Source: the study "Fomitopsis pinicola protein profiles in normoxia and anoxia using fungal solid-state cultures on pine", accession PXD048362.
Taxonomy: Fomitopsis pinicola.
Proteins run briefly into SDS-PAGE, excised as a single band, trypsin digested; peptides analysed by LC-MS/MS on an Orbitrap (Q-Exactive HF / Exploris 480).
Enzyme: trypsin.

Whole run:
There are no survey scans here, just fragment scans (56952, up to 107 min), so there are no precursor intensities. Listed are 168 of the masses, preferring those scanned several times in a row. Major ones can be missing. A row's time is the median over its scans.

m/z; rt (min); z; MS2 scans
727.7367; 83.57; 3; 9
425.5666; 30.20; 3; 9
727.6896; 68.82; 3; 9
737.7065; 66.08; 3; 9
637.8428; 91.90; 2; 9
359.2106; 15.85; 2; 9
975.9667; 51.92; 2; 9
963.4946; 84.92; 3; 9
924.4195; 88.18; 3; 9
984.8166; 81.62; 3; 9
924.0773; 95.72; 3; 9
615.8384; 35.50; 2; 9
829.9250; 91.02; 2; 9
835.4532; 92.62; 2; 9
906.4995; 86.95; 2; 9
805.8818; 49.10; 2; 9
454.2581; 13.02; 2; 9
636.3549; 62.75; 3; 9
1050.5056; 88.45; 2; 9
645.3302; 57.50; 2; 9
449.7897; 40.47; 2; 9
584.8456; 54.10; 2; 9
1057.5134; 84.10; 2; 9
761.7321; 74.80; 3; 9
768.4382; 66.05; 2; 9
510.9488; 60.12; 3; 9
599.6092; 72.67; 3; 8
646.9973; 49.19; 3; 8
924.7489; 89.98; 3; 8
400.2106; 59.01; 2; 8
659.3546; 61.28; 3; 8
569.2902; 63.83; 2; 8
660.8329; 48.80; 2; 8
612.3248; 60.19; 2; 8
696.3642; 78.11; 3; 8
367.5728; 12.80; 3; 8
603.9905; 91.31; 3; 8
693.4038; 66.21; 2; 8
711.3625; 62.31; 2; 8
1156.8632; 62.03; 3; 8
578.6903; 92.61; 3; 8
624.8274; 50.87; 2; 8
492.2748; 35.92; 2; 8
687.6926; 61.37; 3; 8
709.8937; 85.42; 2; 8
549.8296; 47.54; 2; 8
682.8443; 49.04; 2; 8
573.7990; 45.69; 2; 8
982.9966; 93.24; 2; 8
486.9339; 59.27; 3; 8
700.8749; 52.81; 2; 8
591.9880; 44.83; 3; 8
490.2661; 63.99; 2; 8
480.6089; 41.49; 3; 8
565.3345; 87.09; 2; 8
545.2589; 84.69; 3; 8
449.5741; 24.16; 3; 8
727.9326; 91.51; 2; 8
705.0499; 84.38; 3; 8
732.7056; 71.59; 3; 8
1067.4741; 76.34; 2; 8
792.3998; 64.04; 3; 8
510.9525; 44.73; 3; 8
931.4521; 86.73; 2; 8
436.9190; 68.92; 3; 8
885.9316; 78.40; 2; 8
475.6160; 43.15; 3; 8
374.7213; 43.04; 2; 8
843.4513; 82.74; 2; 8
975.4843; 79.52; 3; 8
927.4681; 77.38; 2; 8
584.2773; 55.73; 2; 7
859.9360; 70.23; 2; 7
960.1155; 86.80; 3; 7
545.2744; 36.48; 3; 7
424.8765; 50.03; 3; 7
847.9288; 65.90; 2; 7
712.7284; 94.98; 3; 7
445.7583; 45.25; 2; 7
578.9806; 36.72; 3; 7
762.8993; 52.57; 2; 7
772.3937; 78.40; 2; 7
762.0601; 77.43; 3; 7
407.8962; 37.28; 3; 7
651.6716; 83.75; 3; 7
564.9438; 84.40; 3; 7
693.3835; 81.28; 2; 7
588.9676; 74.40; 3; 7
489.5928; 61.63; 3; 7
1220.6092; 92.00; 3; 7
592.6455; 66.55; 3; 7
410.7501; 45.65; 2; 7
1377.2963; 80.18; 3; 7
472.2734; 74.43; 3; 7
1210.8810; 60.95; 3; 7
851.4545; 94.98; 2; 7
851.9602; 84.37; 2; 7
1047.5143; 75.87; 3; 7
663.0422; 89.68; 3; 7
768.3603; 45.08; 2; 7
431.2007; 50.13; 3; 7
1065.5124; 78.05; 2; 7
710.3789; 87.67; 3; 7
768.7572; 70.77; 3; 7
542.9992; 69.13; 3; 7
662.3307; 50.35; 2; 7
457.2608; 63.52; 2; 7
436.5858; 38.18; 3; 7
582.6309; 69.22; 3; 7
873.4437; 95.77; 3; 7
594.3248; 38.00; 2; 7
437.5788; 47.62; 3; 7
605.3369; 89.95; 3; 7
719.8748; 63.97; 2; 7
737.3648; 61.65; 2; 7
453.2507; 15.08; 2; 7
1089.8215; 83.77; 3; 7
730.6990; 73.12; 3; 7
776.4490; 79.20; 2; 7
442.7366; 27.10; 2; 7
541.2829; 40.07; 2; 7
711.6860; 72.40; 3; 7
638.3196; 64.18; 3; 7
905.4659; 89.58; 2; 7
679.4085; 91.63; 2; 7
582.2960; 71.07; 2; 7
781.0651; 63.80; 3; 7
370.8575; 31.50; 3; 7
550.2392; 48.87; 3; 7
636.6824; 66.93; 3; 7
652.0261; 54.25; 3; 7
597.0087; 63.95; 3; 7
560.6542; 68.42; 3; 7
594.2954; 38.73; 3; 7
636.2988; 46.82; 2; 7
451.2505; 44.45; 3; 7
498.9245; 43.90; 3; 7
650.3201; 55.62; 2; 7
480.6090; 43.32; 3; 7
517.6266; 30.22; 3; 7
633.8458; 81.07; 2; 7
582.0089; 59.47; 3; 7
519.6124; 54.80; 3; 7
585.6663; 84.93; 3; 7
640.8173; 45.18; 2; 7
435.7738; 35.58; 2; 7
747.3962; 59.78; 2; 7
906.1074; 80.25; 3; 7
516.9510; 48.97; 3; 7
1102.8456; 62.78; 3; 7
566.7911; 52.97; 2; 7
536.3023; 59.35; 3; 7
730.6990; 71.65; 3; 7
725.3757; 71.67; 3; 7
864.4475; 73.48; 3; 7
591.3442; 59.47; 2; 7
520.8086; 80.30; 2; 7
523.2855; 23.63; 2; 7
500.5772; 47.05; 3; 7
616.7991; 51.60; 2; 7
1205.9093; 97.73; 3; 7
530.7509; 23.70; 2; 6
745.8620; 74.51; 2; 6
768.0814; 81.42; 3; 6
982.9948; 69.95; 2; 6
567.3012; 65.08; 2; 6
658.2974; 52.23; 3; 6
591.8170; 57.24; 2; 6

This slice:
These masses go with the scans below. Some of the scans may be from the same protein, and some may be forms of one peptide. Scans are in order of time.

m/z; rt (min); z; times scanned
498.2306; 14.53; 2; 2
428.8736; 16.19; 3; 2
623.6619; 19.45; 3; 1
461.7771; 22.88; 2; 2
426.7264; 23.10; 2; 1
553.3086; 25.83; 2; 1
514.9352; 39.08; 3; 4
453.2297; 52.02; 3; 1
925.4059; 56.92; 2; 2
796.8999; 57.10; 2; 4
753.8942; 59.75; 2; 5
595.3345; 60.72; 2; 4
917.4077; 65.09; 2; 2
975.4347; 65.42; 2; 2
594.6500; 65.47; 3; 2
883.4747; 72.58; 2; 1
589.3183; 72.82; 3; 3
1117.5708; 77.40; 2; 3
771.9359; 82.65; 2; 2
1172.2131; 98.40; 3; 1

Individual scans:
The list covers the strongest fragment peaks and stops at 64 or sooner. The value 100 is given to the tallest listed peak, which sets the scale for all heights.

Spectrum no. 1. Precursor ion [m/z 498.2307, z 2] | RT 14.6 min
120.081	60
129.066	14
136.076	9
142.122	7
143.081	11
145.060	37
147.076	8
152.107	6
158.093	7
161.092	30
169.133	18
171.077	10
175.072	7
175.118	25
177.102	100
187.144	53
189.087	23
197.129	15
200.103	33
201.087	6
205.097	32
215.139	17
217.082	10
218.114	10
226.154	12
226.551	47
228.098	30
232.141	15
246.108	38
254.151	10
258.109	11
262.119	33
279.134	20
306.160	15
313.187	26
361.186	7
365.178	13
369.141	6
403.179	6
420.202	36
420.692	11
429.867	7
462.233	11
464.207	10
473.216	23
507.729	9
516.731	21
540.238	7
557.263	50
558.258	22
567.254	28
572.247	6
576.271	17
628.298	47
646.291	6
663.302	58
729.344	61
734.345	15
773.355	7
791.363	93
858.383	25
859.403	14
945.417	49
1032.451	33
Interpretation: GFGASNTEGR
Assignment confidence: 99%
Fragment ions: 175.118 is y1, 232.141 is y2, 361.186 is y3, 462.233 is y4, 576.271 is y5, 663.302 is y6, 734.345 is y7, 791.363 is y8, 205.097 is b2, 262.119 is b3, 158.093 is y1-NH3, 558.258 is y5-H2O, 646.291 is y6-NH3, 773.355 is y8-H2O, 177.102 is a2, 120.081 is immonium F
Looks chimeric with: SGTLTSSETAHNMR/3 at m/z 497.90, with 145.060 is b2, 246.108 is b3, 306.160 is y2, 420.202 is y3, 557.263 is y4, 628.298 is y5, 729.344 is y6, 858.383 is y7, 945.417 is y8, 1032.451 is y9

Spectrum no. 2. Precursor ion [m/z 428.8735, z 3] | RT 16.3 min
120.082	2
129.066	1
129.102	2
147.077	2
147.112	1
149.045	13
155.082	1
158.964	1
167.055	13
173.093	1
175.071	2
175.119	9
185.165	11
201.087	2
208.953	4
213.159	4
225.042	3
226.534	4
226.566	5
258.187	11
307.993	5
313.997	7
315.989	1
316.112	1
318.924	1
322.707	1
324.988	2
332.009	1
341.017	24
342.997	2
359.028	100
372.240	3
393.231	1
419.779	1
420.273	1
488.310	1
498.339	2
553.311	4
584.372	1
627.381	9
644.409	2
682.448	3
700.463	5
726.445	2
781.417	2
Interpretation: SSEAEDLPHATK
Assignment confidence: 90%
Fragment ions: 147.112 is y1, 553.311 is y5, 781.417 is y7, 175.071 is b2, 129.102 is y1-H2O, 147.077 is a2

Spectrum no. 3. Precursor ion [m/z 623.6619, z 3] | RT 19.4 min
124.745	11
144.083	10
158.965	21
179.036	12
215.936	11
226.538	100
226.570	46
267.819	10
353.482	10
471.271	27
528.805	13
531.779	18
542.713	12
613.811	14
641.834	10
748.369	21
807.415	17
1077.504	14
Interpretation: no confident match

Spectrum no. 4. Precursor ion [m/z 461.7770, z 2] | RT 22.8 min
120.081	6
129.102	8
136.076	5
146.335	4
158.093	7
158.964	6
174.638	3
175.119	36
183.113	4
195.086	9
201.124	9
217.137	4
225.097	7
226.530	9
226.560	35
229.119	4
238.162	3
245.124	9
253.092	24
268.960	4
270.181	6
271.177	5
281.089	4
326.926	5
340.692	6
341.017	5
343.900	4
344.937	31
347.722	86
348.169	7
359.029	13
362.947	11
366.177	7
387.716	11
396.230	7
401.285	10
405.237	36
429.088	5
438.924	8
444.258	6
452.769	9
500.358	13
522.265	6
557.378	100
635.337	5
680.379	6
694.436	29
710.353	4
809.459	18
Interpretation: IDHGVLIR
Assignment confidence: 99%
Fragment ions: 175.119 is y1, 401.285 is y3, 500.358 is y4, 557.378 is y5, 694.436 is y6, 347.722 is y6++, 809.459 is y7, 405.237 is y7++, 229.119 is b2, 366.177 is b3, 522.265 is b5, 158.093 is y1-NH3, 271.177 is y2-NH3, 396.230 is y7-H2O++, 348.169 is b3-H2O, 201.124 is a2, 452.769 is precursor-H2O++, 195.086 is int HG, 225.097 is int DH-CO, 253.092 is int DH, 270.181 is int GVL

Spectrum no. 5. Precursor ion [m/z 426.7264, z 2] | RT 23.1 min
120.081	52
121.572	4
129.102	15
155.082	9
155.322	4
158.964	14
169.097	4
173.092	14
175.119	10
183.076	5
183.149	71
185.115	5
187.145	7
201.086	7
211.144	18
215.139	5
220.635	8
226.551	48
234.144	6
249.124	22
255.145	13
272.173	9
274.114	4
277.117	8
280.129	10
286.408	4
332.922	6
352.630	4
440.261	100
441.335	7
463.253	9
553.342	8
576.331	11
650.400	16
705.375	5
Interpretation: FEITQSK
Assignment confidence: 95%
Fragment ions: 234.144 is y2, 463.253 is y4, 576.331 is y5, 705.375 is y6, 277.117 is b2, 129.102 is y1-H2O, 249.124 is a2, 120.081 is immonium F

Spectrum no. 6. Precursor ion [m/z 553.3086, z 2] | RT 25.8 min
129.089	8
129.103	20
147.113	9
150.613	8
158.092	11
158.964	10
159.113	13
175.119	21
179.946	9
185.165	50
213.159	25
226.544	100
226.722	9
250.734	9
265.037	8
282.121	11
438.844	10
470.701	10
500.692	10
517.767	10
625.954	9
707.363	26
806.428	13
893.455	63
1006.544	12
Interpretation: VLSVSSEGTVK
Assignment confidence: 99%
Fragment ions: 147.113 is y1, 707.363 is y7, 806.428 is y8, 893.455 is y9, 1006.544 is y10, 213.159 is b2, 129.103 is y1-H2O, 185.165 is a2

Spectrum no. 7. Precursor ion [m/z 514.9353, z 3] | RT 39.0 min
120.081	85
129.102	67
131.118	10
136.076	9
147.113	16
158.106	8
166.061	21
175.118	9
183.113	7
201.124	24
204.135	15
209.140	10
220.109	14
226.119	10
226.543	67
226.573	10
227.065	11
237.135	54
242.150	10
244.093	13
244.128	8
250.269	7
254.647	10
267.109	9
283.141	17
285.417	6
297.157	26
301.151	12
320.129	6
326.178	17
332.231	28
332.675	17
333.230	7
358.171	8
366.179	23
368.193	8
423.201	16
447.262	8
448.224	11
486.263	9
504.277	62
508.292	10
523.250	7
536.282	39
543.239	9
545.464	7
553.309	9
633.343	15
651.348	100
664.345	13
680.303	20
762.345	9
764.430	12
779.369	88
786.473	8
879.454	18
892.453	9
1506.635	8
Interpretation: VHEGLQDIFGDKGK
Assignment confidence: 99%
Fragment ions: 147.113 is y1, 204.135 is y2, 332.231 is y3, 447.262 is y4, 504.277 is y5, 651.348 is y6, 326.178 is y6++, 764.430 is y7, 879.454 is y8, 237.135 is b2, 366.179 is b3, 423.201 is b4, 536.282 is b5, 664.345 is b6, 332.675 is b6++, 779.369 is b7, 892.453 is b8, 129.102 is y1-H2O, 158.106 is y3-NH3++, 486.263 is y5-H2O, 244.128 is y5-NH3++, 633.343 is y6-H2O, 762.345 is b7-NH3, 209.140 is a2, 508.292 is a5, 242.150 is int LQ, 244.093 is int QD, 267.109 is int HE, 301.151 is int GDK, 358.171 is int GDKG, 120.081 is immonium F

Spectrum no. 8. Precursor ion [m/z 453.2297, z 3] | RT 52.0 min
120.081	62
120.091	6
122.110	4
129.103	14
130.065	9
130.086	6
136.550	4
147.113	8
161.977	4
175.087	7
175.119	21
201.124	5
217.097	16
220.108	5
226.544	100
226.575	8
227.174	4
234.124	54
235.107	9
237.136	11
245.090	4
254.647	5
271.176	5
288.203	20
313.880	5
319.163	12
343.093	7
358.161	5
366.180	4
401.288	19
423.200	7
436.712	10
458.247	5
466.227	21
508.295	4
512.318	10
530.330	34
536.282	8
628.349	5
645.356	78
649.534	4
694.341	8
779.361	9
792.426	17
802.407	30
Compared with scan 7, this peptide measures about 185.12 Da lighter. Shared peaks include scan 7's b2, b3, b4, b5, b7 and y1. Moved by the same mass: scan 7's y5 to 319.163 (y3 here), y6 to 466.227 (y4 here), y8 to 694.341 (y6 here).
Interpretation: VHEGLQDIFGDK
Assignment confidence: 99%
Fragment ions: 147.113 is y1, 319.163 is y3, 466.227 is y4, 694.341 is y6, 237.136 is b2, 366.180 is b3, 423.200 is b4, 536.282 is b5, 779.361 is b7, 129.103 is y1-H2O, 130.086 is y1-NH3, 120.081 is immonium F
Looks chimeric with: NFDEILR/2 at m/z 453.74, with 175.119 is y1, 288.203 is y2, 401.288 is y3, 530.330 is y4, 645.356 is y5, 792.426 is y6

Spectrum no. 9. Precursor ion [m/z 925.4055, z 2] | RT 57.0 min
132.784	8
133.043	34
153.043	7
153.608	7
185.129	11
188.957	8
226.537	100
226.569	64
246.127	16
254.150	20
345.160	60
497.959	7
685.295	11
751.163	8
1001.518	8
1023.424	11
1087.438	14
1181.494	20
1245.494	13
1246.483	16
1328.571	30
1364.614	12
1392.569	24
Interpretation: IAC(cam)IFGTGC(cam)NAAYM(ox)ER
Assignment confidence: 90%
Fragment ions: 685.295 is y5, 1087.438 is y9, 1245.494 is y11, 1392.569 is y12, 185.129 is b2, 345.160 is b3, 1328.571 is y12-CH4SO, 133.043 is immonium C(cam)

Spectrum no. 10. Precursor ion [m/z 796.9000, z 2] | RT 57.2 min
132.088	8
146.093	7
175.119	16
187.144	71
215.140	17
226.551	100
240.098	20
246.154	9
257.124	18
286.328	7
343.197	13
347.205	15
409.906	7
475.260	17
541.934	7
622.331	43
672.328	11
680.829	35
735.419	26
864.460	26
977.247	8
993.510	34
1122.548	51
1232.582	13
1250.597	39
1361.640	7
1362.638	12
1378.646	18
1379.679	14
Interpretation: unidentified

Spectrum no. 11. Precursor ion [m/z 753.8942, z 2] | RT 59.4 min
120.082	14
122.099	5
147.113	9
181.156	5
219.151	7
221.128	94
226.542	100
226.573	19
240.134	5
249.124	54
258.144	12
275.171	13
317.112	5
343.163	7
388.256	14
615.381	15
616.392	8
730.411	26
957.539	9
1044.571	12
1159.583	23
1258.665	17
Interpretation: TFVDSNIDGGIIQK
Assignment confidence: 99%
Fragment ions: 147.113 is y1, 275.171 is y2, 388.256 is y3, 615.381 is y6, 730.411 is y7, 957.539 is y9, 1044.571 is y10, 1258.665 is y12, 249.124 is b2, 258.144 is y2-NH3, 221.128 is a2, 317.112 is int DSN, 343.163 is int NID, 120.082 is immonium F

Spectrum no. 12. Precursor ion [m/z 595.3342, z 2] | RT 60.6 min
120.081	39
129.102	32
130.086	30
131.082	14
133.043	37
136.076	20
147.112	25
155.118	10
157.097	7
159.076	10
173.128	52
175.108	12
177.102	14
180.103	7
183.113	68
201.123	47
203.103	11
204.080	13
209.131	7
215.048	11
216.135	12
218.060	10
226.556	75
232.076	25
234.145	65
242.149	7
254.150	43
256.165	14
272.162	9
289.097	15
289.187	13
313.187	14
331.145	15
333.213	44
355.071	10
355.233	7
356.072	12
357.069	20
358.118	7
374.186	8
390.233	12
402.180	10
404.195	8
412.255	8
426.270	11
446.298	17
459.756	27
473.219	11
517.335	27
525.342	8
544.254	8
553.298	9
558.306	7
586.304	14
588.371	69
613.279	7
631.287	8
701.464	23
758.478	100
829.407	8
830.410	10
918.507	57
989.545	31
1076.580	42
Interpretation: LSAC(cam)GIAAIVSK
Assignment confidence: 75%
Runners-up: LSAC(cam)GIAALVSK (25%)
I/L variants: identical fragment masses.
Fragment ions, taking the likeliest candidate: 147.112 is y1, 234.145 is y2, 333.213 is y3, 446.298 is y4, 517.335 is y5, 588.371 is y6, 758.478 is y8, 918.507 is y9, 459.756 is y9++, 989.545 is y10, 1076.580 is y11, 201.123 is b2, 272.162 is b3, 129.102 is y1-H2O, 130.086 is y1-NH3, 216.135 is y2-H2O, 183.113 is b2-H2O, 254.150 is b3-H2O, 173.128 is a2, 131.082 is int SA-CO, 159.076 is int SA, 204.080 is int AC(cam)-CO, 218.060 is int C(cam)G, 232.076 is int AC(cam), 242.149 is int GIA, 256.165 is int IAA, 289.097 is int AC(cam)G, 313.187 is int GIAA, 331.145 is int C(cam)GI, 355.233 is int AAIV, 402.180 is int AC(cam)GI, 133.043 is immonium C(cam)

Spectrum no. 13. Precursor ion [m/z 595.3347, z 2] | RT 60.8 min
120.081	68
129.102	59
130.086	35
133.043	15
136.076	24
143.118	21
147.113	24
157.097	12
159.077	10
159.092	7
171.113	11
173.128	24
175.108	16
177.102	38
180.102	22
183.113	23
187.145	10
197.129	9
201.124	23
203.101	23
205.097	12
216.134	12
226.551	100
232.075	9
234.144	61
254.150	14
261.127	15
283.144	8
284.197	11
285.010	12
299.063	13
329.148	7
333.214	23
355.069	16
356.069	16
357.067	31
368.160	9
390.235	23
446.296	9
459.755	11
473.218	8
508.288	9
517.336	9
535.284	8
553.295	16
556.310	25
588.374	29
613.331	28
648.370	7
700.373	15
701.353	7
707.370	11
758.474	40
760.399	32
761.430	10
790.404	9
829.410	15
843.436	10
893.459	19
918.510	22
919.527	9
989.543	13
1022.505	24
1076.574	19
Interpretation: LSAC(cam)GIAAIVSK
Assignment confidence: 75%
Runners-up: LSAC(cam)GIAALVSK (25%)
I/L variants: identical fragment masses.
Fragment ions, taking the likeliest candidate: 147.113 is y1, 234.144 is y2, 333.214 is y3, 446.296 is y4, 517.336 is y5, 588.374 is y6, 758.474 is y8, 918.510 is y9, 459.755 is y9++, 989.543 is y10, 1076.574 is y11, 201.124 is b2, 129.102 is y1-H2O, 130.086 is y1-NH3, 216.134 is y2-H2O, 183.113 is b2-H2O, 254.150 is b3-H2O, 173.128 is a2, 284.197 is int AIV, 133.043 is immonium C(cam)

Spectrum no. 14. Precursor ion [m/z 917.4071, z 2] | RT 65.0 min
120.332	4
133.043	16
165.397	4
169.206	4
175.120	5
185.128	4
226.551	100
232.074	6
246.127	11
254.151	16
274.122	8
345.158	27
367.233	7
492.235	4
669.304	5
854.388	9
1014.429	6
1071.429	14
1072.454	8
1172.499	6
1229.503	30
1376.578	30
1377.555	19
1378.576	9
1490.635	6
Relative to scan 9, the neutral mass is about 16.00 Da lighter. Recurring here: scan 9's b2 and b3. Moved by the same mass: that scan's y5 to 669.304, y9 to 1071.429, y11 to 1229.503, y12 to 1376.578.
Interpretation: IAC(cam)IFGTGC(cam)NAAYMER
Assignment confidence: 99%
Fragment ions: 175.120 is y1, 669.304 is y5, 854.388 is y7, 1014.429 is y8, 1071.429 is y9, 1172.499 is y10, 1229.503 is y11, 1376.578 is y12, 185.128 is b2, 345.158 is b3, 133.043 is immonium C(cam)

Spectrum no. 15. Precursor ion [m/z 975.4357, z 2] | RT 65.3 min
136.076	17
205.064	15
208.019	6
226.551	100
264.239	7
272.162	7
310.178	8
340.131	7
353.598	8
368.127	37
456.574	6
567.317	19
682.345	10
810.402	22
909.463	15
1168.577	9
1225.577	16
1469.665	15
Interpretation: M(ox)GYLDEGC(cam)VVGADGSLYK
Assignment confidence: 99%
Fragment ions: 310.178 is y2, 567.317 is y5, 682.345 is y6, 810.402 is y8, 909.463 is y9, 1168.577 is y11, 1225.577 is y12, 1469.665 is y14, 205.064 is b2, 368.127 is b3, 340.131 is a3, 136.076 is immonium Y

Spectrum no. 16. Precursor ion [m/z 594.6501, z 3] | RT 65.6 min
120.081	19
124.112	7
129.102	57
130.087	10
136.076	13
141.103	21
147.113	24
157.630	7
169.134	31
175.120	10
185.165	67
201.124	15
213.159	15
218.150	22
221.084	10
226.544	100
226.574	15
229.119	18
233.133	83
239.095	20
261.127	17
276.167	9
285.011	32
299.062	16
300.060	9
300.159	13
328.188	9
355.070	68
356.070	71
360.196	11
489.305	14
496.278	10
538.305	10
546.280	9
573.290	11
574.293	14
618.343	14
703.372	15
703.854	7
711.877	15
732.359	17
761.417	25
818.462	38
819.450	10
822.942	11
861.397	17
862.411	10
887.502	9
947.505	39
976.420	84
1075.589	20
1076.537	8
Interpretation: M(ox)IVEAFKESLETGLAK
Assignment confidence: 99%
Fragment ions: 147.113 is y1, 218.150 is y2, 489.305 is y5, 618.343 is y6, 818.462 is y8, 947.505 is y9, 538.305 is y10++, 711.877 is y13++, 761.417 is y14++, 261.127 is b2, 360.196 is b3, 129.102 is y1-H2O, 130.087 is y1-NH3, 201.124 is y2-NH3, 703.372 is y13-NH3++, 496.278 is b5-CH4SO, 574.293 is b10-NH3++, 233.133 is a2, 120.081 is immonium F
Looks chimeric with: LVDEWNAWR/2 at m/z 594.79, with 175.120 is y1, 213.159 is b2, 328.188 is b3, 546.280 is y4, 732.359 is y5, 861.397 is y6

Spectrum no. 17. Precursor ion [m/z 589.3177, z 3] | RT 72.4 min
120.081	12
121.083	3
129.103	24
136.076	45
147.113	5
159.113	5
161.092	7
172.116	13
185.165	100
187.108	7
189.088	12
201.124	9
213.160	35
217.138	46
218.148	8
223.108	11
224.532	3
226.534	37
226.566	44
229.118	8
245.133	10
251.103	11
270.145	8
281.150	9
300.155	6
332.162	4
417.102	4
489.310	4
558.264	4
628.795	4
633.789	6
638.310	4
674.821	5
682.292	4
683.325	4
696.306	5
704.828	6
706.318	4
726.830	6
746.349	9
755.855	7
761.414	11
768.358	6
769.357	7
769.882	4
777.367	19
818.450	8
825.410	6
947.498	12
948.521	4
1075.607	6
Relative to scan 16, the neutral mass is about 16.00 Da lighter. Shared peaks include that scan's y1, y2, y5, y8, y9 and y14++. Moved by the same mass: scan 16's b2 to 245.133.
Interpretation: MIVEAFKESLETGLAK
Assignment confidence: 90%
Fragment ions: 147.113 is y1, 218.148 is y2, 489.310 is y5, 818.450 is y8, 947.498 is y9, 1075.607 is y10, 761.414 is y14++, 245.133 is b2, 129.103 is y1-H2O, 201.124 is y2-NH3, 217.138 is a2, 300.155 is int VEA, 120.081 is immonium F, 121.083 is immonium F 13C

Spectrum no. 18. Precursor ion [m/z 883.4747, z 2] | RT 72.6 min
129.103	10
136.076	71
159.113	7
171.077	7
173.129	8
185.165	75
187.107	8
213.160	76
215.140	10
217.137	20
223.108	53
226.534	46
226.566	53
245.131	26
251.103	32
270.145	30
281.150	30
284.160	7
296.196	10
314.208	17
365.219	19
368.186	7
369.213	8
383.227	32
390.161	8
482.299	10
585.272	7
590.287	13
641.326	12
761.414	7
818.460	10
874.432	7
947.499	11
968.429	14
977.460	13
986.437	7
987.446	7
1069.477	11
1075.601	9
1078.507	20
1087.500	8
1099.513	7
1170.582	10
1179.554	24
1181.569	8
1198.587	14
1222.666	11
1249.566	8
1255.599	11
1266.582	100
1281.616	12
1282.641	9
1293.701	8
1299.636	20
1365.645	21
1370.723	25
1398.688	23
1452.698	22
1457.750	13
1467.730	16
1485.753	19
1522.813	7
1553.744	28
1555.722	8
Same neutral mass as scan 17, at another charge and at about the same time. Recurring here: that scan's b2, y8, y9, y10 and y14++.
Interpretation: MIVEAFKESLETGLAK
Assignment confidence: 90%
Fragment ions: 818.460 is y8, 947.499 is y9, 1075.601 is y10, 1222.666 is y11, 1293.701 is y12, 761.414 is y14++, 245.131 is b2, 129.103 is y1-H2O, 314.208 is y3-NH3, 217.137 is a2

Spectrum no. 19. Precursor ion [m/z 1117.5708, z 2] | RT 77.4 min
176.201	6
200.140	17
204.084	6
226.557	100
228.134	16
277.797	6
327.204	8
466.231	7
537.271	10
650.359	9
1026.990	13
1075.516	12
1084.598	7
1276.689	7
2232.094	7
Interpretation: NIVTTNAEDGSGIGAAIIAAM(ox)TK
Assignment confidence: 90%
Fragment ions: 466.231 is y4, 537.271 is y5, 650.359 is y6, 1276.689 is y14, 228.134 is b2, 327.204 is b3, 200.140 is a2

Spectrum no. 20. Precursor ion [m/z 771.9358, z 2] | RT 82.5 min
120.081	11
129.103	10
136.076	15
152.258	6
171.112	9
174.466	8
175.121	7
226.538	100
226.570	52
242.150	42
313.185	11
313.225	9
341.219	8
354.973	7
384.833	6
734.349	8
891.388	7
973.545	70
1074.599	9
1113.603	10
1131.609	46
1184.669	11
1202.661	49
Interpretation: AGLVAGTPAFQELLR
Assignment confidence: 90%
Fragment ions: 175.121 is y1, 973.545 is y8, 1074.599 is y9, 1131.609 is y10, 1202.661 is y11, 242.150 is b3, 341.219 is b4, 1113.603 is y10-H2O, 313.225 is a4, 171.112 is int GL, 120.081 is immonium F

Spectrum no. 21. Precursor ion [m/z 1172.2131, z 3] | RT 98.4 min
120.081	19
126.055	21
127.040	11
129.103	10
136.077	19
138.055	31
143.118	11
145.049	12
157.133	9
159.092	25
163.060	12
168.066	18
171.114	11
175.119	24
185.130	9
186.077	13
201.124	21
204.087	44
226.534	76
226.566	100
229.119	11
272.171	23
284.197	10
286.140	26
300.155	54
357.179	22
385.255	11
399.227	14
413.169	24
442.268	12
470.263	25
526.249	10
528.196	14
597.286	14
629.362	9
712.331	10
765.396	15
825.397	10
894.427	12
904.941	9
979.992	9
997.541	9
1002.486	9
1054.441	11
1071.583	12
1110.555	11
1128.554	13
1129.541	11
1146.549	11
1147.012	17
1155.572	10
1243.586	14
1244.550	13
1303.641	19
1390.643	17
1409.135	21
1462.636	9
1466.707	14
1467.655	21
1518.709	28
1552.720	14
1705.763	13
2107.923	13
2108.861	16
Interpretation: IAN(deam)LGIDPDAEIAINC(cam)EWGAFDSFEHENLPR
Assignment confidence: 90%
Fragment ions: 175.119 is y1, 272.171 is y2, 385.255 is y3, 765.396 is y6, 894.427 is y7, 1128.554 is y9, 1243.586 is y10, 1390.643 is y11, 1518.709 is y13, 2107.923 is y17, 1054.441 is y17++, 1409.135 is y24++, 185.130 is b2, 300.155 is b3, 470.263 is b5, 1110.555 is y9-H2O, 157.133 is a2, 442.268 is a5, 284.197 is int LGI, 286.140 is int N(deam)LG, 357.179 is int ENL, 399.227 is int N(deam)LGI, 413.169 is int PDAE, 526.249 is int PDAEI, 597.286 is int PDAEIA, 120.081 is immonium F, 159.092 is immonium W

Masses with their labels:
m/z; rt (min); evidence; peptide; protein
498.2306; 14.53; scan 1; GFGASNTEGR; Phosphotransferase (S8EAM8)
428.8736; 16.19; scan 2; SSEAEDLPHATK; Phosphotransferase (S8EAM8)
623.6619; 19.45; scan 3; unassigned; -
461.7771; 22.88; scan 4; IDHGVLIR; Phosphotransferase (S8EAM8)
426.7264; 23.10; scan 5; FEITQSK; Phosphotransferase (S8EAM8)
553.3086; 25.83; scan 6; VLSVSSEGTVK; Uncharacterized protein (S8FLV7)
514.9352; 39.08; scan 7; VHEGLQDIFGDKGK; Phosphotransferase (S8EAM8)
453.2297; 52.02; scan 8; VHEGLQDIFGDK; Phosphotransferase (S8EAM8)
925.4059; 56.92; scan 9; IAC(cam)IFGTGC(cam)NAAYM(ox)ER; Phosphotransferase (S8EAM8)
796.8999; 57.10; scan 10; unassigned; -
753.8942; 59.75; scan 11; TFVDSNIDGGIIQK; Phosphotransferase (S8EAM8)
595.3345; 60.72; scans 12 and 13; LSAC(cam)GIAAIVSK (I or L uncertain); Phosphotransferase (S8EAM8)
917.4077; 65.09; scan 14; IAC(cam)IFGTGC(cam)NAAYMER; Phosphotransferase (S8EAM8)
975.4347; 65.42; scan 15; M(ox)GYLDEGC(cam)VVGADGSLYK; Phosphotransferase (S8EAM8)
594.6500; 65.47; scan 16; M(ox)IVEAFKESLETGLAK; Phosphotransferase (S8EAM8)
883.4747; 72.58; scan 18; MIVEAFKESLETGLAK; Phosphotransferase (S8EAM8)
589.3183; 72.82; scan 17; MIVEAFKESLETGLAK; Phosphotransferase (S8EAM8)
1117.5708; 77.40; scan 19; NIVTTNAEDGSGIGAAIIAAM(ox)TK; Phosphotransferase (S8EAM8)
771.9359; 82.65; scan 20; AGLVAGTPAFQELLR; D-serine dehydratase (S8EGY6)
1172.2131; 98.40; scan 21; IAN(deam)LGIDPDAEIAINC(cam)EWGAFDSFEHENLPR; Phosphotransferase (S8EAM8)

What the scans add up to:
- Scans 1, 2, 4, 5, 7, 8, 9, 11, 12, 13, 14, 15, 16, 17, 18, 19 and 21: 13 peptides of Phosphotransferase (FOMPIDRAFT_1023050, S8EAM8, Fomitopsis schrenkii). These scans cover residues 25-36, 59-74, 121-127, 152-165, 184-191, 195-204, 246-261, 268-298, 411-440 and 449-485 of its 496 residues.